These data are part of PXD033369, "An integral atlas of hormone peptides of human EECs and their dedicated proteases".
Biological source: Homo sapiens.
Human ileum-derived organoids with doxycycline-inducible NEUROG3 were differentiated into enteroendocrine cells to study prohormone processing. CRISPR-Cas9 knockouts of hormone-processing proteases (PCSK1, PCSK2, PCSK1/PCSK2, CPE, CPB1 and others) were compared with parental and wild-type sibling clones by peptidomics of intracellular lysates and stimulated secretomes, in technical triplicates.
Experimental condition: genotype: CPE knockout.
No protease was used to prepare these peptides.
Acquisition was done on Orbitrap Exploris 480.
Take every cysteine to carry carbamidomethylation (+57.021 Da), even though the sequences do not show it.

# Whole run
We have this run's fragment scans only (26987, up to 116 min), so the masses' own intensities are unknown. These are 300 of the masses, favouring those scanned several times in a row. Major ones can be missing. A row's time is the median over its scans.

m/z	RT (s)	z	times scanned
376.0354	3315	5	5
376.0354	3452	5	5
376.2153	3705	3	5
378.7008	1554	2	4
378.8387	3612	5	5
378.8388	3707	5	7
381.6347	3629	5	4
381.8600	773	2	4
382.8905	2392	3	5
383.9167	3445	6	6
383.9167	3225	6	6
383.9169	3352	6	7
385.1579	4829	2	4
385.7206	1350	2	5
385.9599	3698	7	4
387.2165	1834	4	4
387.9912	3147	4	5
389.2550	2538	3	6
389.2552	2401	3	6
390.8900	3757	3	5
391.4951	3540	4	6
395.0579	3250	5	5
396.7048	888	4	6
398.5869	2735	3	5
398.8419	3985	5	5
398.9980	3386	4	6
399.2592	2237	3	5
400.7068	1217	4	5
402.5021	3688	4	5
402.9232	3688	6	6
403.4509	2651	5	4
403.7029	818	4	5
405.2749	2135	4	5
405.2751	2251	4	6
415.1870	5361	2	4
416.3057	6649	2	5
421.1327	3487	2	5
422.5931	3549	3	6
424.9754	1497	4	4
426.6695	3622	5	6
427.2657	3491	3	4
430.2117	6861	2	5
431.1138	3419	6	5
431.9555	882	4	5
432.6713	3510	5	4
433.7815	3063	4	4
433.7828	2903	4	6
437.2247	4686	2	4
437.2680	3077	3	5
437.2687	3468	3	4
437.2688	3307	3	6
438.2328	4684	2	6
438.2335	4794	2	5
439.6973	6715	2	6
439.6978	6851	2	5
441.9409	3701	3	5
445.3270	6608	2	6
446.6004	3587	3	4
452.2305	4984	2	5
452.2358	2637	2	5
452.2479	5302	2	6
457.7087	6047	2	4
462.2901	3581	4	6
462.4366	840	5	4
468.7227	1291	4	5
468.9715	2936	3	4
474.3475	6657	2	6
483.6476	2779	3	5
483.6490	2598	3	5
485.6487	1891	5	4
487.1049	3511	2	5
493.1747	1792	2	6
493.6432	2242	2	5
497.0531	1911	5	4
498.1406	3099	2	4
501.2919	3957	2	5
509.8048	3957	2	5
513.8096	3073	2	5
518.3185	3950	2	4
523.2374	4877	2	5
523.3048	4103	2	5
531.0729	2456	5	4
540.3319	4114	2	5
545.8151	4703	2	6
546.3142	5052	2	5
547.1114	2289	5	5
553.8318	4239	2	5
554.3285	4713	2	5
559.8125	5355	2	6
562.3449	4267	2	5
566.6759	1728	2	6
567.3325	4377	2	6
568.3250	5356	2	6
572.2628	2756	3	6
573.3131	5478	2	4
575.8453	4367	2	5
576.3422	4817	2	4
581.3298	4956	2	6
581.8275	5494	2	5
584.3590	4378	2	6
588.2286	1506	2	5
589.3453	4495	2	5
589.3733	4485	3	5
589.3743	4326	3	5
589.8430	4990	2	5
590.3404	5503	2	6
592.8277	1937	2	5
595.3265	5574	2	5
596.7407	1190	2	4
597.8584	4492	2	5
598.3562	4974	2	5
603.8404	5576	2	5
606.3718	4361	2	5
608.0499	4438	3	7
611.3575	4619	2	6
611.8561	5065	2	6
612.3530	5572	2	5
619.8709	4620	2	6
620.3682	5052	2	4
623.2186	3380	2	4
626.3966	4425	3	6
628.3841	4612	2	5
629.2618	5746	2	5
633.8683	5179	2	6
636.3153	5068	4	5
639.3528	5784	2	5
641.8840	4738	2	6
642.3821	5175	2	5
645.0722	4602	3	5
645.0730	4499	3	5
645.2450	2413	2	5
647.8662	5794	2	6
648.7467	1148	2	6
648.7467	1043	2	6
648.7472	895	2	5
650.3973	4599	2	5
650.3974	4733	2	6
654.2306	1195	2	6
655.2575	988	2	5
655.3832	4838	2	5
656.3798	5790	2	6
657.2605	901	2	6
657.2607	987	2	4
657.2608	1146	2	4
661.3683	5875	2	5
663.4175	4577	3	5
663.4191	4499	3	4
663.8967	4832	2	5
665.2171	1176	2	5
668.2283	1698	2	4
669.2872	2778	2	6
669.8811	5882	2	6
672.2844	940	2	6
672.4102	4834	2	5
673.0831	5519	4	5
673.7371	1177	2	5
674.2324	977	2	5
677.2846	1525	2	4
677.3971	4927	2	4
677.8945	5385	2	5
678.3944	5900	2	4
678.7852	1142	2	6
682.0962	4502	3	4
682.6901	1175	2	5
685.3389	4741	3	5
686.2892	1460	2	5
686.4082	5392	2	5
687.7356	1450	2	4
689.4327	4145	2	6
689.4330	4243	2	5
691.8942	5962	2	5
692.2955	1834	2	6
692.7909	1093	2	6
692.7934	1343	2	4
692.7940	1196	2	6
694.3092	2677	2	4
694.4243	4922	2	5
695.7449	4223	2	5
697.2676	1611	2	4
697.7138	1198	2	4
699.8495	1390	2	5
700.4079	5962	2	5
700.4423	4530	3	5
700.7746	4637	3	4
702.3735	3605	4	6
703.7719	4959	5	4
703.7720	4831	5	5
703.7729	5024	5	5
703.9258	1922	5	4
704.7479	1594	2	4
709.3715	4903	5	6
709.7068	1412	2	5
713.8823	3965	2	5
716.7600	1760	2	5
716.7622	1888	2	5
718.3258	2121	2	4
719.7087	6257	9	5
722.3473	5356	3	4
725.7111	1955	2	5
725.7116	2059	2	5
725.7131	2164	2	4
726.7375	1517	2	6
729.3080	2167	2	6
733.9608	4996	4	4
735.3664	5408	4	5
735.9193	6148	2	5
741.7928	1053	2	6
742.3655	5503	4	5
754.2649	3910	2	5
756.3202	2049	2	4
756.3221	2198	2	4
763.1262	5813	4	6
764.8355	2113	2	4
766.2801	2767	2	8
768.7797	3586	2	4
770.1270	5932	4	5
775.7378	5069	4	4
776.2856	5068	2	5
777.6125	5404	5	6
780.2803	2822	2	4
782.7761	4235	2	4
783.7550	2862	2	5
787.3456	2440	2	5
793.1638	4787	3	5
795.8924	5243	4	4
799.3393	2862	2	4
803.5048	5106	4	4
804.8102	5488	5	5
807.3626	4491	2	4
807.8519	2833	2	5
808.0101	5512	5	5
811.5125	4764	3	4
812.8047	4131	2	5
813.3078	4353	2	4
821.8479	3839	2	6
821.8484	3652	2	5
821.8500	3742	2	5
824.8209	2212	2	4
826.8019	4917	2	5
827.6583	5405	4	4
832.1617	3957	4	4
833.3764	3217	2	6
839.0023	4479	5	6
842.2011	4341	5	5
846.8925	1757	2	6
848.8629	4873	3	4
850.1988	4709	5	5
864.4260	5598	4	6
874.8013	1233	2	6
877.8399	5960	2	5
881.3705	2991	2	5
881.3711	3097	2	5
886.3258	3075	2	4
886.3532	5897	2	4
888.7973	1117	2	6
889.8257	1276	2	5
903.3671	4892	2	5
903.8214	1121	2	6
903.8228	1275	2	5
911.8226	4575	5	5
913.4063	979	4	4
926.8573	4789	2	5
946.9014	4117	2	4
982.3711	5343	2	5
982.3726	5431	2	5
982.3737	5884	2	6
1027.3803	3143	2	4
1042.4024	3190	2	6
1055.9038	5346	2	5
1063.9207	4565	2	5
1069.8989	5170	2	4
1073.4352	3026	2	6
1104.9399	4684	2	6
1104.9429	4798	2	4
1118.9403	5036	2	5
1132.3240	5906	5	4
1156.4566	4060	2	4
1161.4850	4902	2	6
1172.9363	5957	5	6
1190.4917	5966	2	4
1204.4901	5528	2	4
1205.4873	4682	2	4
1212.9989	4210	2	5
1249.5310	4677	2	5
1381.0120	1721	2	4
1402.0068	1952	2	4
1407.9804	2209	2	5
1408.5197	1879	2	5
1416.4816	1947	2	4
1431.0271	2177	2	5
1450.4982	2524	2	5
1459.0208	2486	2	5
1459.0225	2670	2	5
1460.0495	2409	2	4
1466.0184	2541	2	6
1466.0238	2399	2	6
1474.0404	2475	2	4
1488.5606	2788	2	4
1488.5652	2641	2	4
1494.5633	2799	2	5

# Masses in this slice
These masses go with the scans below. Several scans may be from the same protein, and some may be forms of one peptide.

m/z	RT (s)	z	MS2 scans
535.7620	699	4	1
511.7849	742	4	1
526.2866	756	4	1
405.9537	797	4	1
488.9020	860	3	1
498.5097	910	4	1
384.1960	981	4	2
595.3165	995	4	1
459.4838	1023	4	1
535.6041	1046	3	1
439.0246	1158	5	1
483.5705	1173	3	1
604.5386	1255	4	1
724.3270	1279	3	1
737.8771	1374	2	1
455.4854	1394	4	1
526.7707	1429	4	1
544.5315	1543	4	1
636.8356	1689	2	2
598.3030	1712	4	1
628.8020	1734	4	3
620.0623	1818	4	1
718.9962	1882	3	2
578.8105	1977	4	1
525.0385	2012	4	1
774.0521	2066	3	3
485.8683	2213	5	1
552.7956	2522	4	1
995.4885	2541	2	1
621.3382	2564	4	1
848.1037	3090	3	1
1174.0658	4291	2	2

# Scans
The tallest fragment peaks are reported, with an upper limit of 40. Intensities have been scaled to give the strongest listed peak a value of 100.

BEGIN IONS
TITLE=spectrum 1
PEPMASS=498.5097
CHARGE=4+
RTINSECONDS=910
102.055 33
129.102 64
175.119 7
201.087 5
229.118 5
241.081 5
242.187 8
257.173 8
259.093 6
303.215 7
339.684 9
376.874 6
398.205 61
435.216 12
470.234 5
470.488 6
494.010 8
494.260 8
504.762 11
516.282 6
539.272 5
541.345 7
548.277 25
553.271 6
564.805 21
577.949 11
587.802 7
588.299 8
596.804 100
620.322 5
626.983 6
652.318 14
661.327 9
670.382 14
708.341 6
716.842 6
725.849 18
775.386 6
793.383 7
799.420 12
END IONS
Sequences that fit:
1. LKEAVEEPSSKDVM(+15.99)EKR	very high, 98%
Protein: Chromogranin-A (CHGA, P10645)
Labelled peaks:
102.055 → imm. E
175.119 → y1
201.087 → internal-EA
229.118 → internal-VE
241.081 → internal-EE-H2O
242.187 → b2
259.093 → internal-EE
303.215 → y2
339.684 → y5 2+
398.205 → y10 3+
494.010 → prec-H2O 4+
494.260 → prec-H2O 4+ M+1
504.762 → y8 2+
516.282 → y9-CH4SO 2+
539.272 → y9-H2O 2+
548.277 → y9 2+
564.805 → y10-CH4SO 2+
587.802 → y10-H2O 2+
588.299 → y10-NH3 2+
596.804 → y10 2+
652.318 → y11-H2O 2+
661.327 → y11 2+
670.382 → b6
716.842 → y12-H2O 2+
725.849 → y12 2+
775.386 → y13 2+
793.383 → y6
799.420 → b7

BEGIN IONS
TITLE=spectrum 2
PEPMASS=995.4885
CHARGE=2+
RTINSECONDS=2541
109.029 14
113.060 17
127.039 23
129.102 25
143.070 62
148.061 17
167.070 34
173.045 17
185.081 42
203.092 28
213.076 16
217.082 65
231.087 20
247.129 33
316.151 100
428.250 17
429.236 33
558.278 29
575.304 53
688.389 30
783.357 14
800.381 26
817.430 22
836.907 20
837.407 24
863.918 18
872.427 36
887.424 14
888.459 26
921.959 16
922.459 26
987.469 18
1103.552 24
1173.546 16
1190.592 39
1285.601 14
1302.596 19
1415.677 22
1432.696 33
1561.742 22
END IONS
Sequences that fit:
1. SEVLENQSSQAELKEAVE	very high, 99%
Protein: Chromogranin-A (CHGA, P10645)
Labelled peaks:
148.061 → y1
217.082 → b2
247.129 → y2
316.151 → b3
428.250 → internal-KEAV
429.236 → b4
558.278 → b5
575.304 → y5
688.389 → y6
783.357 → b7-NH3
800.381 → b7
817.430 → y7
836.907 → b15 2+
837.407 → b15 2+ M+1
863.918 → b16-NH3 2+
872.427 → b16 2+
921.959 → b17 2+
922.459 → b17 2+ M+1
1103.552 → y10
1173.546 → b11
1190.592 → y11
1302.596 → b12
1415.677 → b13
1432.696 → y13
1561.742 → y14

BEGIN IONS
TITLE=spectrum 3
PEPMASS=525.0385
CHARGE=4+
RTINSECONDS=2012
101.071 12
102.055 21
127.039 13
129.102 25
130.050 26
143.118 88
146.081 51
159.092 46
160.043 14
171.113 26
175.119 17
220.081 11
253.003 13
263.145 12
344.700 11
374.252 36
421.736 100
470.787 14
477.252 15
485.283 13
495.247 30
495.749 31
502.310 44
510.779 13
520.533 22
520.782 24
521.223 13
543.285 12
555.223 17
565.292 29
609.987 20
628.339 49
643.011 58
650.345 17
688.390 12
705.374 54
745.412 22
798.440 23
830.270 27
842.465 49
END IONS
Sequences that fit:
1. GLVDREKGLSAEPGWQAKR	very high, 99%
Protein: Chromogranin-A (CHGA, P10645)
Labelled peaks:
101.071 → imm. Q
102.055 → imm. E
143.118 → a2
159.092 → imm. W
171.113 → b2
175.119 → y1
344.700 → y5 2+
374.252 → y3
421.736 → y7 2+
477.252 → y8-H2O 2+
485.283 → y4-NH3
502.310 → y4
510.779 → y18 4+
520.533 → prec-H2O 4+
520.782 → prec-NH3 4+
565.292 → y10 2+
609.987 → y16 3+
628.339 → b12 2+
643.011 → y17 3+
650.345 → y12 2+
688.390 → y5
705.374 → b14 2+
745.412 → y6
842.465 → y7

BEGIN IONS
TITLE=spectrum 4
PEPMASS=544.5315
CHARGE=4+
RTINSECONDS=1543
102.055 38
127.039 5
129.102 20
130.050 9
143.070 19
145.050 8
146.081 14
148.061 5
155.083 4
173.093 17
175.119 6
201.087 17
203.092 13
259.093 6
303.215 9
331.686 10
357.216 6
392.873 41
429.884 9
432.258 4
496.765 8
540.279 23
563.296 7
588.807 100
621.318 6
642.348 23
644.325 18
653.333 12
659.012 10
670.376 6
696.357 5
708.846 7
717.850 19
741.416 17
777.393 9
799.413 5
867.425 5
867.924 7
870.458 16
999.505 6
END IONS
Relative to scan 1, the neutral mass is about 184.09 Da heavier. Recurring here: scan 1's y1 and y2. Shifted by that mass, divided by the ion's charge: that scan's y13 2+ to 867.425 (y15 2+ here).
Sequences that fit:
1. AELKEAVEEPSSKDVMEKR	very high, 99%
Protein: Chromogranin-A (CHGA, P10645)
Labelled peaks:
102.055 → imm. E
173.093 → a2
175.119 → y1
201.087 → b2
259.093 → internal-EE
303.215 → y2
331.686 → y5 2+
392.873 → y10 3+
432.258 → y3
496.765 → y8 2+
540.279 → y9 2+
563.296 → y4
588.807 → y10 2+
621.318 → y16 3+
642.348 → b6
644.325 → y11-H2O 2+
653.333 → y11 2+
659.012 → y17 3+
708.846 → y12-H2O 2+
717.850 → y12 2+
741.416 → b7
777.393 → y6
867.425 → y15 2+
867.924 → y15 2+ M+1
870.458 → b8
999.505 → b9

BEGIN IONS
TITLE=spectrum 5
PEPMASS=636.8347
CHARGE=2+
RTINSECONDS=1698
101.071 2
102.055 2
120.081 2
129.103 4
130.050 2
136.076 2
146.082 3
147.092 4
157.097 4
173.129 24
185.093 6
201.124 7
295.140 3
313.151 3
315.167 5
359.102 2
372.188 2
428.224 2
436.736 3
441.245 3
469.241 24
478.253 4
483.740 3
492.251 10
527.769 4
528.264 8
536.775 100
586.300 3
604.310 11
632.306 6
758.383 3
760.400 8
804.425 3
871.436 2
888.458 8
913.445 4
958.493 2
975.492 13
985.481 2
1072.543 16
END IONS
Sequences that fit:
1. SLPSQKYPGPQA	very high, 99%
Protein: Chromogranin-A (CHGA, P10645)
Labelled peaks:
101.071 → imm. Q
136.076 → imm. Y
157.097 → internal-PS-CO
173.129 → a2
185.093 → internal-PS
201.124 → b2
295.140 → internal-PSQ-H2O
313.151 → internal-PSQ
315.167 → y3
372.188 → y4
441.245 → internal-PSQK
469.241 → y5
527.769 → y10-H2O 2+
528.264 → y10-NH3 2+
536.775 → y10 2+
604.310 → internal-PSQKY
632.306 → y6
760.400 → y7
804.425 → b7
871.436 → y8-NH3
888.458 → y8
958.493 → b9
975.492 → y9
1072.543 → y10

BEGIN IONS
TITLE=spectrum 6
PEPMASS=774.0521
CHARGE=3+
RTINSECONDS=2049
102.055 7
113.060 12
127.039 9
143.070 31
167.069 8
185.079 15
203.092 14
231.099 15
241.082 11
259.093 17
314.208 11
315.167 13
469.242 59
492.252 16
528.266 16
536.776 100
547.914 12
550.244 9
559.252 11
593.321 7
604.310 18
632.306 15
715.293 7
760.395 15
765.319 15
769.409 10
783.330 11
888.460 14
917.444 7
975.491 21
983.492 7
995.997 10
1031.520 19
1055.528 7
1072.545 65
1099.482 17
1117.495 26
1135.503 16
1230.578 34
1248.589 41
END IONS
Compared with scan 5, the neutral mass is about 1047.48 Da heavier. The peaks in common include that scan's y3, y5, y6, y7, y8, y9, y10 and y10 2+. Shifted by that mass: that scan's b2 to 1248.589 (b12 here).
Sequences that fit:
1. EEATNTHPPASLPSQKYPGPQA	high, 90%
Protein: Chromogranin-A (CHGA, P10645)
Labelled peaks:
102.055 → a1
231.099 → a2
241.082 → b2-H2O
259.093 → b2
315.167 → y3
469.242 → y5
528.266 → y10-NH3 2+
536.776 → y10 2+
559.252 → b11-H2O 2+
593.321 → y11 2+
604.310 → internal-PSQKY
632.306 → y6
760.395 → y7
765.319 → b7-H2O
769.409 → y15 2+
783.330 → b7
888.460 → y8
917.444 → b17-H2O 2+
975.491 → y9
995.997 → y19 2+
1031.520 → y20 2+
1055.528 → y10-NH3
1072.545 → y10
1117.495 → b11-H2O
1135.503 → b11
1230.578 → b12-H2O
1248.589 → b12

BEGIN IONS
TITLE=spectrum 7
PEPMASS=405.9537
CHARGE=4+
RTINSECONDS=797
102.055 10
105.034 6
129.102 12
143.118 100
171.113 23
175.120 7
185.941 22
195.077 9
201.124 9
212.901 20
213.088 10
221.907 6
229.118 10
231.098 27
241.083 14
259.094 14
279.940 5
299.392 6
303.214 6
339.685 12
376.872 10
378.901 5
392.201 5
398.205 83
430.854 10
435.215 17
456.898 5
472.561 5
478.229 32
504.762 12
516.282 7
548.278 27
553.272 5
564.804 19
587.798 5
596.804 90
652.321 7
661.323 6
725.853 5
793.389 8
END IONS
Relative to scan 1, the neutral mass is about 370.22 Da lighter. Recurring here: that scan's y5 2+, y6, y8 2+, y9 2+, y10 2+, y10 3+, y11 2+ and y12 2+.
Sequences that fit:
1. AVEEPSSKDVM(+15.99)EKR	very high, 99%
Protein: Chromogranin-A (CHGA, P10645)
Labelled peaks:
102.055 → imm. E
143.118 → a2
171.113 → b2
175.120 → y1
201.124 → internal-VE-CO
229.118 → internal-VE
231.098 → internal-EE-CO
241.083 → internal-EE-H2O
259.094 → internal-EE
303.214 → y2
339.685 → y5 2+
398.205 → y10 3+
504.762 → y8 2+
516.282 → y9-CH4SO 2+
548.278 → y9 2+
564.804 → y10-CH4SO 2+
587.798 → y10-H2O 2+
596.804 → y10 2+
652.321 → y11-H2O 2+
661.323 → y11 2+
725.853 → y12 2+
793.389 → y6

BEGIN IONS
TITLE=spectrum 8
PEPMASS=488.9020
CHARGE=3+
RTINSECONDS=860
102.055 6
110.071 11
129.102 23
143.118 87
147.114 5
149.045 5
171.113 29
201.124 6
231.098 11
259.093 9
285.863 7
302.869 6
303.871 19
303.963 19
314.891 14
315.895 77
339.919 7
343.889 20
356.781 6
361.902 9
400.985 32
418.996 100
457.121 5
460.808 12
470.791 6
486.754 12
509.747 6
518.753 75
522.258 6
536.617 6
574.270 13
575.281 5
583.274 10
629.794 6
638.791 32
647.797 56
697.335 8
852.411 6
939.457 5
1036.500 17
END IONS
Against scan 7, the neutral mass is about 156.10 Da lighter. The peaks in common include that scan's b2. Shifted by that mass, divided by the ion's charge: that scan's y2 to 147.114 (y1 here), y10 2+ to 518.753 (y9 2+ here), y11 2+ to 583.274 (y10 2+ here), y12 2+ to 647.797 (y11 2+ here).
Sequences that fit:
1. AVEEPSSKDVM(+15.99)EK	very high, 99%
Protein: Chromogranin-A (CHGA, P10645)
Labelled peaks:
102.055 → imm. E
129.102 → y1-H2O
143.118 → a2
147.114 → y1
171.113 → b2
231.098 → internal-EE-CO
259.093 → internal-EE
486.754 → y9-CH4SO 2+
509.747 → y9-H2O 2+
518.753 → y9 2+
522.258 → y4
574.270 → y10-H2O 2+
583.274 → y10 2+
638.791 → y11-H2O 2+
647.797 → y11 2+
697.335 → y12 2+
852.411 → y7
939.457 → y8
1036.500 → y9

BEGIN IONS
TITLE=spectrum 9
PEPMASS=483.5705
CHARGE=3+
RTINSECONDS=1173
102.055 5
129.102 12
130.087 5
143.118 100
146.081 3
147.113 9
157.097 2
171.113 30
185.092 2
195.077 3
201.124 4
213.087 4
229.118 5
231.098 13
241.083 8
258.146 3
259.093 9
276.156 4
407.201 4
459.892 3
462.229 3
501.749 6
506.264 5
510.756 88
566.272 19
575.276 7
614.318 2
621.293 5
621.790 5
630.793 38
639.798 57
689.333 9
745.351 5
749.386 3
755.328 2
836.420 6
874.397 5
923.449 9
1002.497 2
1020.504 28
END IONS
Compared with scan 8, this peptide measures about 15.99 Da lighter. Recurring here: that scan's b2 and y1. Moved by the same mass, divided by the ion's charge: that scan's y4 to 506.264, y7 to 836.420, y8 to 923.449, y9 to 1020.504, y9 2+ to 510.756.
Sequences that fit:
1. AVEEPSSKDVMEK	very high, 99%
Protein: Chromogranin-A (CHGA, P10645)
Labelled peaks:
102.055 → imm. E
129.102 → y1-H2O
130.087 → y1-NH3
143.118 → a2
147.113 → y1
157.097 → internal-PS-CO
171.113 → b2
185.092 → internal-PS
201.124 → internal-VE-CO
229.118 → internal-VE
231.098 → internal-EE-CO
241.083 → internal-EE-H2O
258.146 → y2-H2O
259.093 → internal-EE
276.156 → y2
407.201 → y3
459.892 → y12 3+
462.229 → y8 2+
501.749 → y9-H2O 2+
506.264 → y4
510.756 → y9 2+
566.272 → y10-H2O 2+
575.276 → y10 2+
614.318 → internal-PSSKDV
621.293 → y5
630.793 → y11-H2O 2+
639.798 → y11 2+
689.333 → y12 2+
749.386 → y6
836.420 → y7
923.449 → y8
1002.497 → y9-H2O
1020.504 → y9

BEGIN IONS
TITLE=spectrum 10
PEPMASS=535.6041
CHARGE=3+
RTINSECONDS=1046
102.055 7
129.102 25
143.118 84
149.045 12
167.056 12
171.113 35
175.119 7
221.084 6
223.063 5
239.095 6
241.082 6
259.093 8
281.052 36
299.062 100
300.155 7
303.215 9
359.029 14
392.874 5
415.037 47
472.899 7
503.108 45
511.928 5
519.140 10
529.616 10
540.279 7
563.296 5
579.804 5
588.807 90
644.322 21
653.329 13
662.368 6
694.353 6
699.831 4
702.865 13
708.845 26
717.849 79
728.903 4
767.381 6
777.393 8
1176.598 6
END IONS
Compared with scan 7, the neutral mass is about 16.00 Da lighter. The peaks in common include that scan's b2, y1 and y2. Shifted by that mass, divided by the ion's charge: that scan's y6 to 777.393, y9 2+ to 540.279, y10 2+ to 588.807, y11 2+ to 653.329, y12 2+ to 717.849.
Sequences that fit:
1. AVEEPSSKDVMEKR	very high, 99%
Protein: Chromogranin-A (CHGA, P10645)
Labelled peaks:
102.055 → imm. E
143.118 → a2
171.113 → b2
175.119 → y1
241.082 → internal-EE-H2O
259.093 → internal-EE
300.155 → b3
303.215 → y2
511.928 → y13 3+
540.279 → y9 2+
563.296 → y4
579.804 → y10-H2O 2+
588.807 → y10 2+
644.322 → y11-H2O 2+
653.329 → y11 2+
662.368 → y5
708.845 → y12-H2O 2+
717.849 → y12 2+
767.381 → y13 2+
777.393 → y6
1176.598 → y10

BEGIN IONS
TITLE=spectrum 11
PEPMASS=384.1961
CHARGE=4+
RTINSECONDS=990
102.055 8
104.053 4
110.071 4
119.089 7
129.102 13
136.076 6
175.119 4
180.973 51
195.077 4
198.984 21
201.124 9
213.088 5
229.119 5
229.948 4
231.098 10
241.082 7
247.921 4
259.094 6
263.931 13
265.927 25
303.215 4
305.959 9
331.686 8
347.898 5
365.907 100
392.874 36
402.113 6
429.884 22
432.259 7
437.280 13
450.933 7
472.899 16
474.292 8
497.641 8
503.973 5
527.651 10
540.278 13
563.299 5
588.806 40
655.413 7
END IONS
Against scan 10, the neutral mass is about 71.04 Da lighter. Recurring here: that scan's y1, y2, y4, y9 2+ and y10 2+. Moved by the same mass: scan 10's b3 to 229.119 (b2 here).
Sequences that fit:
1. VEEPSSKDVMEKR	very high, 99%
Protein: Chromogranin-A (CHGA, P10645)
Labelled peaks:
102.055 → imm. E
104.053 → imm. M
175.119 → y1
201.124 → a2
229.119 → b2
303.215 → y2
331.686 → y5 2+
392.874 → y10 3+
432.259 → y3
540.278 → y9 2+
563.299 → y4
588.806 → y10 2+

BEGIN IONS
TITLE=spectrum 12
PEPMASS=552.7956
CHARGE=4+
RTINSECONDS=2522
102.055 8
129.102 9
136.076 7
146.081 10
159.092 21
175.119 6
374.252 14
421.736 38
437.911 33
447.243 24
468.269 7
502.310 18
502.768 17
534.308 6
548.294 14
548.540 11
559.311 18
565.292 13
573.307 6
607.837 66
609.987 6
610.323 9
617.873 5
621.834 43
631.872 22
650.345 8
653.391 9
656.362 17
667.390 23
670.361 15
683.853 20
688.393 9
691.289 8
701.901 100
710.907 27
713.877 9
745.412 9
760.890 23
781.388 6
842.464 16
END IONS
Against scan 3, the neutral mass is about 111.03 Da heavier. Recurring here: scan 3's y4, y5, y6, y7, y7 2+, y10 2+, y12 2+ and y16 3+. Shifted by that mass, divided by the ion's charge: scan 3's b12 2+ to 683.853 (b13 2+ here), b14 2+ to 760.890 (b15 2+ here).
Sequences that fit:
1. (-17.03)-QGLVDREKGLSAEPGWQAKR	very high, 99%
Protein: Chromogranin-A (CHGA, P10645)
Labelled peaks:
102.055 → imm. E
159.092 → imm. W
175.119 → y1
374.252 → y3
421.736 → y7 2+
502.310 → y4
548.294 → prec-H2O 4+
548.540 → prec-NH3 4+
565.292 → y10 2+
609.987 → y16 3+
610.323 → b12-H2O 2+
621.834 → y11 2+
650.345 → y12 2+
683.853 → b13 2+
688.393 → y5
745.412 → y6
760.890 → b15 2+
781.388 → b7
842.464 → y7

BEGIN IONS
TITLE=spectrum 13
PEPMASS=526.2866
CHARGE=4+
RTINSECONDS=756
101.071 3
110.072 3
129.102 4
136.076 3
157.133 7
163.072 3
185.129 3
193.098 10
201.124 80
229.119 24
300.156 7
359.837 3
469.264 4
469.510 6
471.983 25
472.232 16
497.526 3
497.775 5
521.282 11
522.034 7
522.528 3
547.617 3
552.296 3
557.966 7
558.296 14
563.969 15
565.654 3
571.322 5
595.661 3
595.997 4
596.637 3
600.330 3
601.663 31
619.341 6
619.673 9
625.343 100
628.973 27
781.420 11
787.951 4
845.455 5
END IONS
Sequences that fit:
1. DLALQGAKERAHQQKKHSG	high, 90%
Protein: Chromogranin-A (CHGA, P10645)
Labelled peaks:
101.071 → imm. Q
110.072 → imm. H
157.133 → internal-LA-CO
163.072 → y2
185.129 → internal-LA
201.124 → a2
229.119 → b2
300.156 → b3
497.526 → y18 4+
497.775 → y18 4+ M+1
521.282 → y14 3+
522.034 → prec-NH3 4+
563.969 → y15 3+
625.343 → y17 3+
781.420 → y14 2+
845.455 → y15 2+

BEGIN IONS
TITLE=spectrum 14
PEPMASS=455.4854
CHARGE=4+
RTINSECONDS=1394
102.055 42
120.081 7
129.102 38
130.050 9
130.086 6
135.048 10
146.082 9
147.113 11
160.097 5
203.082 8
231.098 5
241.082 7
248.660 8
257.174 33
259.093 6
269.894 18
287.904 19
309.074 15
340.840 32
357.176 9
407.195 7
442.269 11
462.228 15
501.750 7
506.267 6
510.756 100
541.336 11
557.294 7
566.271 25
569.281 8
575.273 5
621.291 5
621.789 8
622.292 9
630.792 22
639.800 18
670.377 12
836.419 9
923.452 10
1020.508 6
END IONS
Relative to scan 9, the neutral mass is about 370.22 Da heavier. Recurring here: that scan's y5, y7, y8, y8 2+, y9, y9 2+, y10 2+ and y11 2+. Shifted by that mass: scan 9's b2 to 541.336 (b5 here).
Sequences that fit:
1. LKEAVEEPSSKDVMEK	very high, 99%
Protein: Chromogranin-A (CHGA, P10645)
Labelled peaks:
102.055 → imm. E
129.102 → y1-H2O
130.086 → y1-NH3
147.113 → y1
231.098 → internal-EE-CO
241.082 → internal-EE-H2O
259.093 → internal-EE
340.840 → y9 3+
407.195 → y3
442.269 → b4
462.228 → y8 2+
501.750 → y9-H2O 2+
506.267 → y4
510.756 → y9 2+
541.336 → b5
566.271 → y10-H2O 2+
569.281 → y15 3+
575.273 → y10 2+
621.291 → y5
630.792 → y11-H2O 2+
639.800 → y11 2+
670.377 → b6
836.419 → y7
923.452 → y8
1020.508 → y9

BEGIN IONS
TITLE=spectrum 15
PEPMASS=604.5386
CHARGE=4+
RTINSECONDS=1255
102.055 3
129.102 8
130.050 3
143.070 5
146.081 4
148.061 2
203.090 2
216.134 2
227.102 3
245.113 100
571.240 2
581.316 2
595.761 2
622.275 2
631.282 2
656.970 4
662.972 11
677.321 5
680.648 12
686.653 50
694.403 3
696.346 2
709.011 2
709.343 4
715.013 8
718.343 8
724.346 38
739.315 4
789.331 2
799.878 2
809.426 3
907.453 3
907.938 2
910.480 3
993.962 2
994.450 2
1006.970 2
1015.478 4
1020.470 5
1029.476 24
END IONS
Sequences that fit:
1. EDSKEAEKSGEATDGARPQALPE	high, 90%
Protein: Chromogranin-A (CHGA, P10645)
Labelled peaks:
102.055 → a1
130.050 → y1-H2O
148.061 → y1
216.134 → internal-SK
227.102 → y2-H2O
245.113 → y2
571.240 → b5-H2O
595.761 → b11 2+
622.275 → b12-H2O 2+
631.282 → b12 2+
662.972 → b19 3+
686.653 → b20 3+
724.346 → b21 3+
739.315 → b14 2+
789.331 → b7
993.962 → b19 2+
1020.470 → b20-H2O 2+
1029.476 → b20 2+

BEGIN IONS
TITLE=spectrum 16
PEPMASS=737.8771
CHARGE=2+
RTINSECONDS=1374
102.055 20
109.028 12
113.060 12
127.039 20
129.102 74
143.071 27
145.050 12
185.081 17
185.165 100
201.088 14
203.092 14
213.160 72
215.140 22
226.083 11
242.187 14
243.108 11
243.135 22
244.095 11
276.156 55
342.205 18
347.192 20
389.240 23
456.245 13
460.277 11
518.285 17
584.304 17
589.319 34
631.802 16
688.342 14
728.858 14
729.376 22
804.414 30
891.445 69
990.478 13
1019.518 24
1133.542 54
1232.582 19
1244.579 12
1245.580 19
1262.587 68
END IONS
Sequences that fit:
1. VLENQSSQAELKE	very high, 99%
Protein: Chromogranin-A (CHGA, P10645)
Labelled peaks:
102.055 → imm. E
185.165 → a2
201.088 → internal-AE
213.160 → b2
215.140 → internal-LE-CO
226.083 → internal-EN-H2O
242.187 → internal-LK
243.108 → internal-NQ
243.135 → internal-LE
244.095 → internal-EN
276.156 → y2
342.205 → b3
389.240 → y3
456.245 → b4
518.285 → y4
584.304 → b5
589.319 → y5
631.802 → y11 2+
688.342 → y12 2+
728.858 → prec-H2O 2+
804.414 → y7
891.445 → y8
1019.518 → y9
1133.542 → y10
1244.579 → y11-H2O
1245.580 → y11-NH3
1262.587 → y11

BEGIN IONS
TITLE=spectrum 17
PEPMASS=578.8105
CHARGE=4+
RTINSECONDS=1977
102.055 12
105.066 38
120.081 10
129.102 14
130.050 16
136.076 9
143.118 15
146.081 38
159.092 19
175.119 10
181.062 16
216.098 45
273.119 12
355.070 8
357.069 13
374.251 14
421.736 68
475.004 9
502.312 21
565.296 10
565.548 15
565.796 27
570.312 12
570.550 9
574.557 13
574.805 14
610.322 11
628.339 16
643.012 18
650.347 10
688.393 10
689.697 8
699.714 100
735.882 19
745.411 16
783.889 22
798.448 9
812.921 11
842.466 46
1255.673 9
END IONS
Compared with scan 3, this peptide measures about 215.09 Da heavier. Recurring here: that scan's y4, y5, y6, y7, y7 2+, y10 2+, y12 2+ and y17 3+. Shifted by that mass, divided by the ion's charge: that scan's b12 2+ to 735.882 (b14 2+ here), b14 2+ to 812.921 (b16 2+ here).
Sequences that fit:
1. SQGLVDREKGLSAEPGWQAKR	very high, 99%
Protein: Chromogranin-A (CHGA, P10645)
Labelled peaks:
102.055 → imm. E
159.092 → imm. W
175.119 → y1
216.098 → b2
273.119 → b3
374.251 → y3
421.736 → y7 2+
502.312 → y4
565.296 → y10 2+
574.557 → prec-NH3 4+
574.805 → prec-NH3 4+ M+1
643.012 → y17 3+
650.347 → y12 2+
688.393 → y5
699.714 → y19 3+
735.882 → b14 2+
745.411 → y6
812.921 → b16 2+
842.466 → y7

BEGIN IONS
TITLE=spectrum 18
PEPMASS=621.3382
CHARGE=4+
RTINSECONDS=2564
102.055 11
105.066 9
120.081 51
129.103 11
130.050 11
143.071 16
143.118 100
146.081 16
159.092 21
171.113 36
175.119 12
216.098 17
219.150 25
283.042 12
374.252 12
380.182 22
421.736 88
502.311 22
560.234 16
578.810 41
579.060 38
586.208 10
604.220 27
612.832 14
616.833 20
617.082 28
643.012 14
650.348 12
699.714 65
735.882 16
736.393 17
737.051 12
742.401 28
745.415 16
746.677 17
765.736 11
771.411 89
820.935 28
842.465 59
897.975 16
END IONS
Against scan 17, the neutral mass is about 170.11 Da heavier. The peaks in common include that scan's y3, y4, y6, y7, y7 2+, y12 2+, y17 3+ and y19 3+. Moved by the same mass, divided by the ion's charge: scan 17's b14 2+ to 820.935 (b16 2+ here), b16 2+ to 897.975 (b18 2+ here).
Sequences that fit:
1. GLSQGLVDREKGLSAEPGWQAKR	very high, 99%
Protein: Chromogranin-A (CHGA, P10645)
Labelled peaks:
102.055 → imm. E
143.118 → a2
159.092 → imm. W
171.113 → b2
175.119 → y1
216.098 → internal-SQ
374.252 → y3
421.736 → y7 2+
502.311 → y4
578.810 → y21 4+
579.060 → y21 4+ M+1
612.832 → y11-H2O 2+
616.833 → prec-H2O 4+
617.082 → prec-NH3 4+
643.012 → y17 3+
650.348 → y12 2+
699.714 → y19 3+
742.401 → y20 3+
745.415 → y6
771.411 → y21 3+
820.935 → b16 2+
842.465 → y7
897.975 → b18 2+

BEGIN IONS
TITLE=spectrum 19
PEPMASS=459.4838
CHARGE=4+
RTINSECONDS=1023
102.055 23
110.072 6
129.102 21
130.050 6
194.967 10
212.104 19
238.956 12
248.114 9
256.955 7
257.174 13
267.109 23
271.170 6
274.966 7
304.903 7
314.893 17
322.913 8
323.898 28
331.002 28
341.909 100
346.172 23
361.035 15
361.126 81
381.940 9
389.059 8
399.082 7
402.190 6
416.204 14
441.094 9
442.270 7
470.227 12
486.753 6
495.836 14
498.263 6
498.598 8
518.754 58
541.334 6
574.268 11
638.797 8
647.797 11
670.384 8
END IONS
Relative to scan 14, the neutral mass is about 15.99 Da heavier. The peaks in common include scan 14's b4, b5 and b6. Moved by the same mass, divided by the ion's charge: that scan's y8 2+ to 470.227, y9 2+ to 518.754, y9 3+ to 346.172, y11 2+ to 647.797.
Sequences that fit:
1. LKEAVEEPSSKDVM(+15.99)EK	high, 90%
Protein: Chromogranin-A (CHGA, P10645)
Labelled peaks:
102.055 → imm. E
129.102 → y1-H2O
271.170 → b5 2+
346.172 → y9 3+
442.270 → b4
470.227 → y8 2+
486.753 → y9-CH4SO 2+
518.754 → y9 2+
541.334 → b5
574.268 → y10-H2O 2+
638.797 → y11-H2O 2+
647.797 → y11 2+
670.384 → b6

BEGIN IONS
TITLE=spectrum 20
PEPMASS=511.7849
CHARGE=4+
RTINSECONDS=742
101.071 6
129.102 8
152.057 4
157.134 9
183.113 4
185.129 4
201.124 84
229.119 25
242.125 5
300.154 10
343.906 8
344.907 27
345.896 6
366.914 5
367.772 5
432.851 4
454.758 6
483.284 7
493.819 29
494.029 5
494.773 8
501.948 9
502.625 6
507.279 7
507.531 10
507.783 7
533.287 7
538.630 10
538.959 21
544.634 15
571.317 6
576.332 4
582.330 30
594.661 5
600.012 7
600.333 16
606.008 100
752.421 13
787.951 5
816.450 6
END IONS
Relative to scan 13, this peptide measures about 58.01 Da lighter. The peaks in common include scan 13's b2 and b3. Moved by the same mass, divided by the ion's charge: that scan's y14 2+ to 752.421 (y13 2+ here), y14 3+ to 501.948 (y13 3+ here), y15 2+ to 816.450 (y14 2+ here), y15 3+ to 544.634 (y14 3+ here), y17 3+ to 606.008 (y16 3+ here).
Sequences that fit:
1. DLALQGAKERAHQQKKHS-(-0.98)	high, 90%
Protein: Chromogranin-A (CHGA, P10645)
Labelled peaks:
101.071 → imm. Q
157.134 → internal-LA-CO
185.129 → internal-LA
201.124 → a2
229.119 → b2
242.125 → y2
300.154 → b3
454.758 → y16 4+
501.948 → y13 3+
507.279 → prec-H2O 4+
507.531 → prec-NH3 4+
507.783 → prec-NH3 4+ M+1
533.287 → b10-NH3 2+
544.634 → y14 3+
582.330 → y15 3+
606.008 → y16 3+
752.421 → y13 2+
816.450 → y14 2+

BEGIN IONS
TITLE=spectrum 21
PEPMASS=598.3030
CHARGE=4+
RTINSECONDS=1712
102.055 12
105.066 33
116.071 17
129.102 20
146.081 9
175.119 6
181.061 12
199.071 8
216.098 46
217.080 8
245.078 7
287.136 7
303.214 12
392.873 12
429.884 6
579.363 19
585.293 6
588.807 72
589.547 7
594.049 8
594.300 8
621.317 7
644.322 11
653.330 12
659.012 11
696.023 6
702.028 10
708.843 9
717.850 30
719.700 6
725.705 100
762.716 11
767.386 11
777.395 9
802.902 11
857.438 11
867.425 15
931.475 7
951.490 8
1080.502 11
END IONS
Compared with scan 4, this peptide measures about 215.09 Da heavier. The peaks in common include scan 4's y6, y10 2+, y10 3+, y11 2+, y12 2+, y15 2+, y16 3+ and y17 3+. Moved by the same mass: scan 4's b6 to 857.438 (b8 here).
Sequences that fit:
1. SQAELKEAVEEPSSKDVMEKR	very high, 99%
Protein: Chromogranin-A (CHGA, P10645)
Labelled peaks:
102.055 → imm. E
175.119 → y1
199.071 → b2-NH3
216.098 → b2
287.136 → b3
303.214 → y2
392.873 → y10 3+
588.807 → y10 2+
594.049 → prec-NH3 4+
594.300 → prec-NH3 4+ M+1
621.317 → y16 3+
644.322 → y11-H2O 2+
653.330 → y11 2+
659.012 → y17 3+
702.028 → y18 3+
708.843 → y12-H2O 2+
717.850 → y12 2+
725.705 → y19 3+
767.386 → y13 2+
777.395 → y6
802.902 → y14 2+
857.438 → b8
867.425 → y15 2+
931.475 → y16 2+

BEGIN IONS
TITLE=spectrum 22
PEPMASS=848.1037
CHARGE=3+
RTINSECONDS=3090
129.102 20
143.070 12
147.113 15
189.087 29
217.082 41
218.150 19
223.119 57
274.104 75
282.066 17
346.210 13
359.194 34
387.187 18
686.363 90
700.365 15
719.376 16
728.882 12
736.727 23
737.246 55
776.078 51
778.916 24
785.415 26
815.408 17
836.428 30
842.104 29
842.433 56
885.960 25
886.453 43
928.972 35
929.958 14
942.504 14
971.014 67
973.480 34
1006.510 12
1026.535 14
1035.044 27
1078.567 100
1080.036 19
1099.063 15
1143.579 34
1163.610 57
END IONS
Sequences that fit:
1. SEGLSQGLVDREKGLSAEPGWQAK	very high, 99%
Protein: Chromogranin-A (CHGA, P10645)
Labelled peaks:
129.102 → y1-H2O
147.113 → y1
189.087 → a2
217.082 → b2
218.150 → y2
274.104 → b3
346.210 → y3
359.194 → a4
387.187 → b4
686.363 → y6
700.365 → b13 2+
728.882 → b14 2+
776.078 → y22 3+
778.916 → y14 2+
785.415 → b15 2+
815.408 → y7
836.428 → y15 2+
842.104 → prec-H2O 3+
842.433 → prec-NH3 3+
885.960 → y16 2+
886.453 → y8
928.972 → b18 2+
942.504 → y17 2+
971.014 → y18 2+
973.480 → y9
1026.535 → y19-NH3 2+
1035.044 → y19 2+
1078.567 → y20 2+
1099.063 → b21 2+
1143.579 → y11
1163.610 → y22 2+

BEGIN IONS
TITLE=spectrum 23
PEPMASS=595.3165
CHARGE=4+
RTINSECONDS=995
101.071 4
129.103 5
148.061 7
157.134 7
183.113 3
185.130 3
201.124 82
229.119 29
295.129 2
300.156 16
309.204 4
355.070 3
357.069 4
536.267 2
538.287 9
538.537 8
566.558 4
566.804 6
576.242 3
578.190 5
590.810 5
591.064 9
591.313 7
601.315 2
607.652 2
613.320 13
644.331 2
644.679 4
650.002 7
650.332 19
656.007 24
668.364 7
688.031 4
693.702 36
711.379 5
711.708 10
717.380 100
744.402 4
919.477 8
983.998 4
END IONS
Compared with scan 13, the neutral mass is about 276.12 Da heavier. Shared peaks include that scan's b2 and b3. Shifted by that mass, divided by the ion's charge: scan 13's y14 2+ to 919.477 (y16 2+ here), y14 3+ to 613.320 (y16 3+ here), y15 3+ to 656.007 (y17 3+ here), y17 3+ to 717.380 (y19 3+ here), y18 4+ to 566.558 (y20 4+ here).
Sequences that fit:
1. DLALQGAKERAHQQKKHSGFE	high, 90%
Protein: Chromogranin-A (CHGA, P10645)
Labelled peaks:
101.071 → imm. Q
148.061 → y1
157.134 → internal-LA-CO
185.130 → internal-LA
201.124 → a2
229.119 → b2
295.129 → y2
300.156 → b3
536.267 → y9-NH3 2+
538.287 → y19 4+
538.537 → y19 4+ M+1
566.558 → y20 4+
566.804 → y20 4+ M+1
576.242 → y5
590.810 → prec-H2O 4+
591.064 → prec-NH3 4+
591.313 → prec-NH3 4+ M+1
613.320 → y16 3+
656.007 → y17 3+
693.702 → y18 3+
717.380 → y19 3+
744.402 → b20 3+
919.477 → y16 2+

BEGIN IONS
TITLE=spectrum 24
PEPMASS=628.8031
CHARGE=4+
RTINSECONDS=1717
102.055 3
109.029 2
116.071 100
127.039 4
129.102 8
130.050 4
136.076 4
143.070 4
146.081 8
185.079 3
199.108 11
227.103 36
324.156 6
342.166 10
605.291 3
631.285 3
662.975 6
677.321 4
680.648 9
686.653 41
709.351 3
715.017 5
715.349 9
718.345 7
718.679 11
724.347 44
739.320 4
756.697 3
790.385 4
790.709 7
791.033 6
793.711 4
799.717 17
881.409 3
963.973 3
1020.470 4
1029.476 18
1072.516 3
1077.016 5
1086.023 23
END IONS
Relative to scan 15, the neutral mass is about 97.06 Da heavier. Shared peaks include scan 15's b12 2+, b14 2+, b19 3+, b20 2+, b20 3+ and b21 3+. Moved by the same mass: that scan's y2 to 342.166 (y3 here).
Sequences that fit:
1. EDSKEAEKSGEATDGARPQALPEP	high, 90%
Protein: Chromogranin-A (CHGA, P10645)
Labelled peaks:
102.055 → a1
116.071 → y1
227.103 → y2-H2O
324.156 → y3-H2O
342.166 → y3
631.285 → b12 2+
662.975 → b19 3+
686.653 → b20 3+
724.347 → b21 3+
739.320 → b14 2+
756.697 → b22 3+
799.717 → b23 3+
881.409 → b17 2+
1020.470 → b20-H2O 2+
1029.476 → b20 2+
1077.016 → b21-H2O 2+
1086.023 → b21 2+

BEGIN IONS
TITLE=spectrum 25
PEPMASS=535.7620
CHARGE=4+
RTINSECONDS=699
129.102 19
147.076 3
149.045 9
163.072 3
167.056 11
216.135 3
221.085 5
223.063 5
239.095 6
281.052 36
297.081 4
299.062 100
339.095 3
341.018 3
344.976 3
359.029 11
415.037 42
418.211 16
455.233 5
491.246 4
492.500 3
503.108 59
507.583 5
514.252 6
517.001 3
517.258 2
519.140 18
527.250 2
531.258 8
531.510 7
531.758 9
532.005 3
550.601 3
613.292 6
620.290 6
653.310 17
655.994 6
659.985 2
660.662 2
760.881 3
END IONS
Sequences that fit:
1. SSKDVMEKREDSKEAEKSG	high, 90%
Protein: Chromogranin-A (CHGA, P10645)
Labelled peaks:
147.076 → a2
163.072 → y2
418.211 → y8 2+
455.233 → y12 3+
491.246 → y5
507.583 → b13 3+
517.258 → b5
531.258 → prec-H2O 4+
531.510 → prec-NH3 4+
531.758 → prec-NH3 4+ M+1
532.005 → prec-NH3 4+ M+2
550.601 → b14 3+
613.292 → y16 3+
620.290 → y6
653.310 → b11 2+
655.994 → y17 3+
659.985 → b17 3+
760.881 → b13 2+

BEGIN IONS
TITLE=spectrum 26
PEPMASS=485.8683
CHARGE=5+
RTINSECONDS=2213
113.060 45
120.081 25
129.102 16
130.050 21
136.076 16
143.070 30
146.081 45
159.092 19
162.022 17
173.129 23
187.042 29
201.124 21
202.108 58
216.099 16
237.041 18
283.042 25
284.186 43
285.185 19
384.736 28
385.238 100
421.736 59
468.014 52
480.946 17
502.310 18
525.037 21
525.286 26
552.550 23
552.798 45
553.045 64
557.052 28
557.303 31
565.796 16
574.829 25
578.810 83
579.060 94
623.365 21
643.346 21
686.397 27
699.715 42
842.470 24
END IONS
Compared with scan 18, the neutral mass is about 57.02 Da lighter. The peaks in common include that scan's y4, y7, y7 2+ and y19 3+.
Sequences that fit:
1. LSQGLVDREKGLSAEPGWQAKR	low, 60%
Protein: Chromogranin-A (CHGA, P10645), if the peptide is right
Labelled peaks:
159.092 → imm. W
173.129 → a2
201.124 → b2
421.736 → y7 2+
502.310 → y4
699.715 → y19 3+
842.470 → y7

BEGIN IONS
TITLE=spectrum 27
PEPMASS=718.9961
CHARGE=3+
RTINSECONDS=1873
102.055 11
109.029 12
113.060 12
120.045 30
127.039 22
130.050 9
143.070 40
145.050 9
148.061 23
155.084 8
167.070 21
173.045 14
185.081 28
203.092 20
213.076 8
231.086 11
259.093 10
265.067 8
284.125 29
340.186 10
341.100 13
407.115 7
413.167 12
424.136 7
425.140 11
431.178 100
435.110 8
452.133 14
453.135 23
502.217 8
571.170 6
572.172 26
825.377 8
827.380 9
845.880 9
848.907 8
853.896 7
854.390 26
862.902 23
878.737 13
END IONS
Sequences that fit:
1. LPEPMQESKAEGNNQAPGEE	high, 90%
Protein: Chromogranin-A (CHGA, P10645)
Labelled peaks:
102.055 → imm. E
130.050 → y1-H2O
148.061 → y1
259.093 → y2-H2O
284.125 → internal-PGE
340.186 → b3
413.167 → y4-H2O
431.178 → y4
502.217 → y5
825.377 → b7
827.380 → b15 2+
853.896 → b16-H2O 2+
854.390 → b16-NH3 2+
862.902 → b16 2+

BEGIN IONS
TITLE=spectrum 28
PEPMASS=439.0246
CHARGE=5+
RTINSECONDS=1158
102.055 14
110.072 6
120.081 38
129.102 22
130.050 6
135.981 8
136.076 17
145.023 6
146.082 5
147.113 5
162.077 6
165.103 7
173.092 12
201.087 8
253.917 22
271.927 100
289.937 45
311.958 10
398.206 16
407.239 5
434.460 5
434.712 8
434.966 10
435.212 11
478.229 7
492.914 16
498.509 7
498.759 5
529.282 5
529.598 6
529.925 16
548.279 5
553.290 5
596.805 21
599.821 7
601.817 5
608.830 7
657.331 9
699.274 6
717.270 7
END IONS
Against scan 4, this peptide measures about 15.99 Da heavier. The peaks in common include that scan's b2. Moved by the same mass, divided by the ion's charge: scan 4's y9 2+ to 548.279, y10 2+ to 596.805, y10 3+ to 398.206.
Sequences that fit:
1. AELKEAVEEPSSKDVM(+15.99)EKR	low, 60%
Protein: Chromogranin-A (CHGA, P10645), if the peptide is right
Labelled peaks:
102.055 → imm. E
173.092 → a2
201.087 → b2
398.206 → y10 3+
548.279 → y9 2+
553.290 → b5-H2O
596.805 → y10 2+

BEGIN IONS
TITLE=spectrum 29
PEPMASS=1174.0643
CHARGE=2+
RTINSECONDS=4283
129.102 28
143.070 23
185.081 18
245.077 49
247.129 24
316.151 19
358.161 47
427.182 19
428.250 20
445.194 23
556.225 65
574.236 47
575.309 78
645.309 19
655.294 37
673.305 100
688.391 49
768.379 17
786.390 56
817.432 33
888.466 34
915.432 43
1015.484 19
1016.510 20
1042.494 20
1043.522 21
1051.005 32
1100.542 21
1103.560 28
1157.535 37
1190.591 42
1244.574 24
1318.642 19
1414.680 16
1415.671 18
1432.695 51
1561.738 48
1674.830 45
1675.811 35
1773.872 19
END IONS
Compared with scan 2, this peptide measures about 357.15 Da heavier. The peaks in common include scan 2's y2, y5, y6, y7, y10, y11, y13 and y14. Moved by the same mass: that scan's b2 to 574.236 (b5 here), b3 to 673.305 (b6 here), b4 to 786.390 (b7 here), b5 to 915.432 (b8 here), b7 to 1157.535 (b10 here).
Sequences that fit:
1. DELSEVLENQSSQAELKEAVE	very high, 99%
Protein: Chromogranin-A (CHGA, P10645)
Labelled peaks:
245.077 → b2
247.129 → y2
316.151 → internal-SEV
358.161 → b3
427.182 → b4-H2O
428.250 → internal-KEAV
445.194 → b4
556.225 → b5-H2O
574.236 → b5
575.309 → y5
645.309 → a6
655.294 → b6-H2O
673.305 → b6
688.391 → y6
768.379 → b7-H2O
786.390 → b7
817.432 → y7
888.466 → y8
915.432 → b8
1015.484 → b18 2+
1042.494 → b19-NH3 2+
1043.522 → y19-NH3 2+
1051.005 → b19 2+
1100.542 → b20 2+
1103.560 → y10
1157.535 → b10
1190.591 → y11
1244.574 → b11
1318.642 → y12
1414.680 → y13-H2O
1415.671 → y13-NH3
1432.695 → y13
1561.738 → y14
1674.830 → y15

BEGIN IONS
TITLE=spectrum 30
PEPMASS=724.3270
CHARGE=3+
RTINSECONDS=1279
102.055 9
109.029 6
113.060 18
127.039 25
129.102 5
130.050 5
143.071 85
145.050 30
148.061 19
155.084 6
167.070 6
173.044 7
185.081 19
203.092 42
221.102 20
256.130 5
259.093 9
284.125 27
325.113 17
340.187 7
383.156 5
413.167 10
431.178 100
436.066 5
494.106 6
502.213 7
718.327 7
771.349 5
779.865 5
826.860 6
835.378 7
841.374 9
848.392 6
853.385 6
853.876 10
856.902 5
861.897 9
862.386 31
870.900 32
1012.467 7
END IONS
Compared with scan 27, the neutral mass is about 15.99 Da heavier. Recurring here: that scan's b3, y1, y4 and y5. Shifted by that mass, divided by the ion's charge: scan 27's b7 to 841.374, b15 2+ to 835.378, b16 2+ to 870.900.
Sequences that fit:
1. LPEPM(+15.99)QESKAEGNNQAPGEE	high, 90%
Protein: Chromogranin-A (CHGA, P10645)
Labelled peaks:
102.055 → imm. E
130.050 → y1-H2O
148.061 → y1
259.093 → y2-H2O
284.125 → internal-PGE
340.187 → b3
413.167 → y4-H2O
431.178 → y4
502.213 → y5
718.327 → prec-H2O 3+
771.349 → b14 2+
826.860 → b15-NH3 2+
835.378 → b15 2+
841.374 → b7
861.897 → b16-H2O 2+
862.386 → b16-NH3 2+
870.900 → b16 2+

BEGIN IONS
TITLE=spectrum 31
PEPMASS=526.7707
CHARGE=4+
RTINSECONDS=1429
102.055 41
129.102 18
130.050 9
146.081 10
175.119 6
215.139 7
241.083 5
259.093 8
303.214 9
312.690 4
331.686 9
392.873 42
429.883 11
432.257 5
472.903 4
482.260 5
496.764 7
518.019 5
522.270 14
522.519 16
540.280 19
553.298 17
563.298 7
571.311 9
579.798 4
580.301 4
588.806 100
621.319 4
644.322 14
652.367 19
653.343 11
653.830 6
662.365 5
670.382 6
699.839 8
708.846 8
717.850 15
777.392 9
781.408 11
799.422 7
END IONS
Against scan 4, this peptide measures about 71.04 Da lighter. Recurring here: scan 4's y5 2+, y6, y8 2+, y9 2+, y10 2+, y10 3+, y12 2+ and y16 3+. Shifted by that mass: scan 4's b6 to 571.311 (b5 here), b7 to 670.382 (b6 here), b8 to 799.422 (b7 here).
Sequences that fit:
1. ELKEAVEEPSSKDVMEKR	very high, 99%
Protein: Chromogranin-A (CHGA, P10645)
Labelled peaks:
102.055 → a1
175.119 → y1
215.139 → a2
241.083 → internal-EE-H2O
259.093 → internal-EE
303.214 → y2
331.686 → y5 2+
392.873 → y10 3+
432.257 → y3
482.260 → b4-H2O
496.764 → y8 2+
522.270 → prec-H2O 4+
522.519 → prec-NH3 4+
540.280 → y9 2+
553.298 → b5-H2O
563.298 → y4
571.311 → b5
579.798 → y10-H2O 2+
580.301 → y10-H2O 2+ M+1
588.806 → y10 2+
621.319 → y16 3+
644.322 → y11-H2O 2+
652.367 → b6-H2O
662.365 → y5
670.382 → b6
708.846 → y12-H2O 2+
717.850 → y12 2+
777.392 → y6
781.408 → b7-H2O
799.422 → b7

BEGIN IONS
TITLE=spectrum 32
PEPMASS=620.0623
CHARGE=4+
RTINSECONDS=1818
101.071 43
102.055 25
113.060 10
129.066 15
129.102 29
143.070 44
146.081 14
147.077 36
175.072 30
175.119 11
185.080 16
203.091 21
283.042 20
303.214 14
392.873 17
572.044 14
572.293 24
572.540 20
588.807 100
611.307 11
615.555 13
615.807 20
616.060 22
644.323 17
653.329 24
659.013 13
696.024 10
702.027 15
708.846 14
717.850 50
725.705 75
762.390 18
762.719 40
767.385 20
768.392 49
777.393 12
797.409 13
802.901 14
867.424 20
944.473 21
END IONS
Relative to scan 21, this peptide measures about 87.04 Da heavier. The peaks in common include scan 21's y11 2+, y12 2+, y13 2+, y14 2+, y15 2+, y17 3+, y18 3+ and y19 3+. Moved by the same mass: scan 21's b8 to 944.473 (b9 here).
Sequences that fit:
1. SSQAELKEAVEEPSSKDVMEKR	very high, 99%
Protein: Chromogranin-A (CHGA, P10645)
Labelled peaks:
101.071 → imm. Q
102.055 → imm. E
147.077 → a2
175.072 → b2
175.119 → y1
303.214 → y2
392.873 → y10 3+
588.807 → y10 2+
615.555 → prec-H2O 4+
615.807 → prec-NH3 4+
616.060 → prec-NH3 4+ M+1
644.323 → y11-H2O 2+
653.329 → y11 2+
659.013 → y17 3+
702.027 → y18 3+
708.846 → y12-H2O 2+
717.850 → y12 2+
725.705 → y19 3+
767.385 → y13 2+
768.392 → y20 3+
777.393 → y6
797.409 → y21 3+
802.901 → y14 2+
867.424 → y15 2+
944.473 → b9

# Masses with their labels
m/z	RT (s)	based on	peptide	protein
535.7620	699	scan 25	SSKDVMEKREDSKEAEKSG	CHGA
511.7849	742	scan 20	DLALQGAKERAHQQKKHS-(-0.98)	CHGA
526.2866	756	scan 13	DLALQGAKERAHQQKKHSG	CHGA
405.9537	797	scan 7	AVEEPSSKDVM(+15.99)EKR	CHGA
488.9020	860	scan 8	AVEEPSSKDVM(+15.99)EK	CHGA
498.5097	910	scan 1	LKEAVEEPSSKDVM(+15.99)EKR	CHGA
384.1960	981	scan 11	VEEPSSKDVMEKR	CHGA
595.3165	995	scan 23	DLALQGAKERAHQQKKHSGFE	CHGA
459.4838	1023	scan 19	LKEAVEEPSSKDVM(+15.99)EK	CHGA
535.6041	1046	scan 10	AVEEPSSKDVMEKR	CHGA
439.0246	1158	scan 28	AELKEAVEEPSSKDVM(+15.99)EKR (uncertain)	CHGA, if the peptide is right
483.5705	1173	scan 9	AVEEPSSKDVMEK	CHGA
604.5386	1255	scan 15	EDSKEAEKSGEATDGARPQALPE	CHGA
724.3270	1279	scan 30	LPEPM(+15.99)QESKAEGNNQAPGEE	CHGA
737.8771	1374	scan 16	VLENQSSQAELKE	CHGA
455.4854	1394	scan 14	LKEAVEEPSSKDVMEK	CHGA
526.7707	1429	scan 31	ELKEAVEEPSSKDVMEKR	CHGA
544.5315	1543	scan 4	AELKEAVEEPSSKDVMEKR	CHGA
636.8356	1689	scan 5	SLPSQKYPGPQA	CHGA
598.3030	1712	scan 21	SQAELKEAVEEPSSKDVMEKR	CHGA
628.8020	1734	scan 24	EDSKEAEKSGEATDGARPQALPEP	CHGA
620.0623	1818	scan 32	SSQAELKEAVEEPSSKDVMEKR	CHGA
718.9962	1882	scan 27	LPEPMQESKAEGNNQAPGEE	CHGA
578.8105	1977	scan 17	SQGLVDREKGLSAEPGWQAKR	CHGA
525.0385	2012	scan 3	GLVDREKGLSAEPGWQAKR	CHGA
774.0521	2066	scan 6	EEATNTHPPASLPSQKYPGPQA	CHGA
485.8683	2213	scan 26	LSQGLVDREKGLSAEPGWQAKR (uncertain)	CHGA, if the peptide is right
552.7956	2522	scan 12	(-17.03)-QGLVDREKGLSAEPGWQAKR	CHGA
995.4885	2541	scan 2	SEVLENQSSQAELKEAVE	CHGA
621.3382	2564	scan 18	GLSQGLVDREKGLSAEPGWQAKR	CHGA
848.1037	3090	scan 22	SEGLSQGLVDREKGLSAEPGWQAK	CHGA
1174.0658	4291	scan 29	DELSEVLENQSSQAELKEAVE	CHGA

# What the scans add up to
- Scans 1, 2, 3, 4, 5, 6, 7, 8, 9, 10, 11, 12, 13, 14, 15, 16, 17, 18, 19, 20, 21, 22, 23, 24, 25, 27, 29, 30, 31 and 32: 26 peptides of Chromogranin-A (CHGA, P10645). These scans cover residues 81-173, 178-199 and 203-227 of its 457 residues. Scans 26 and 28 may belong here too.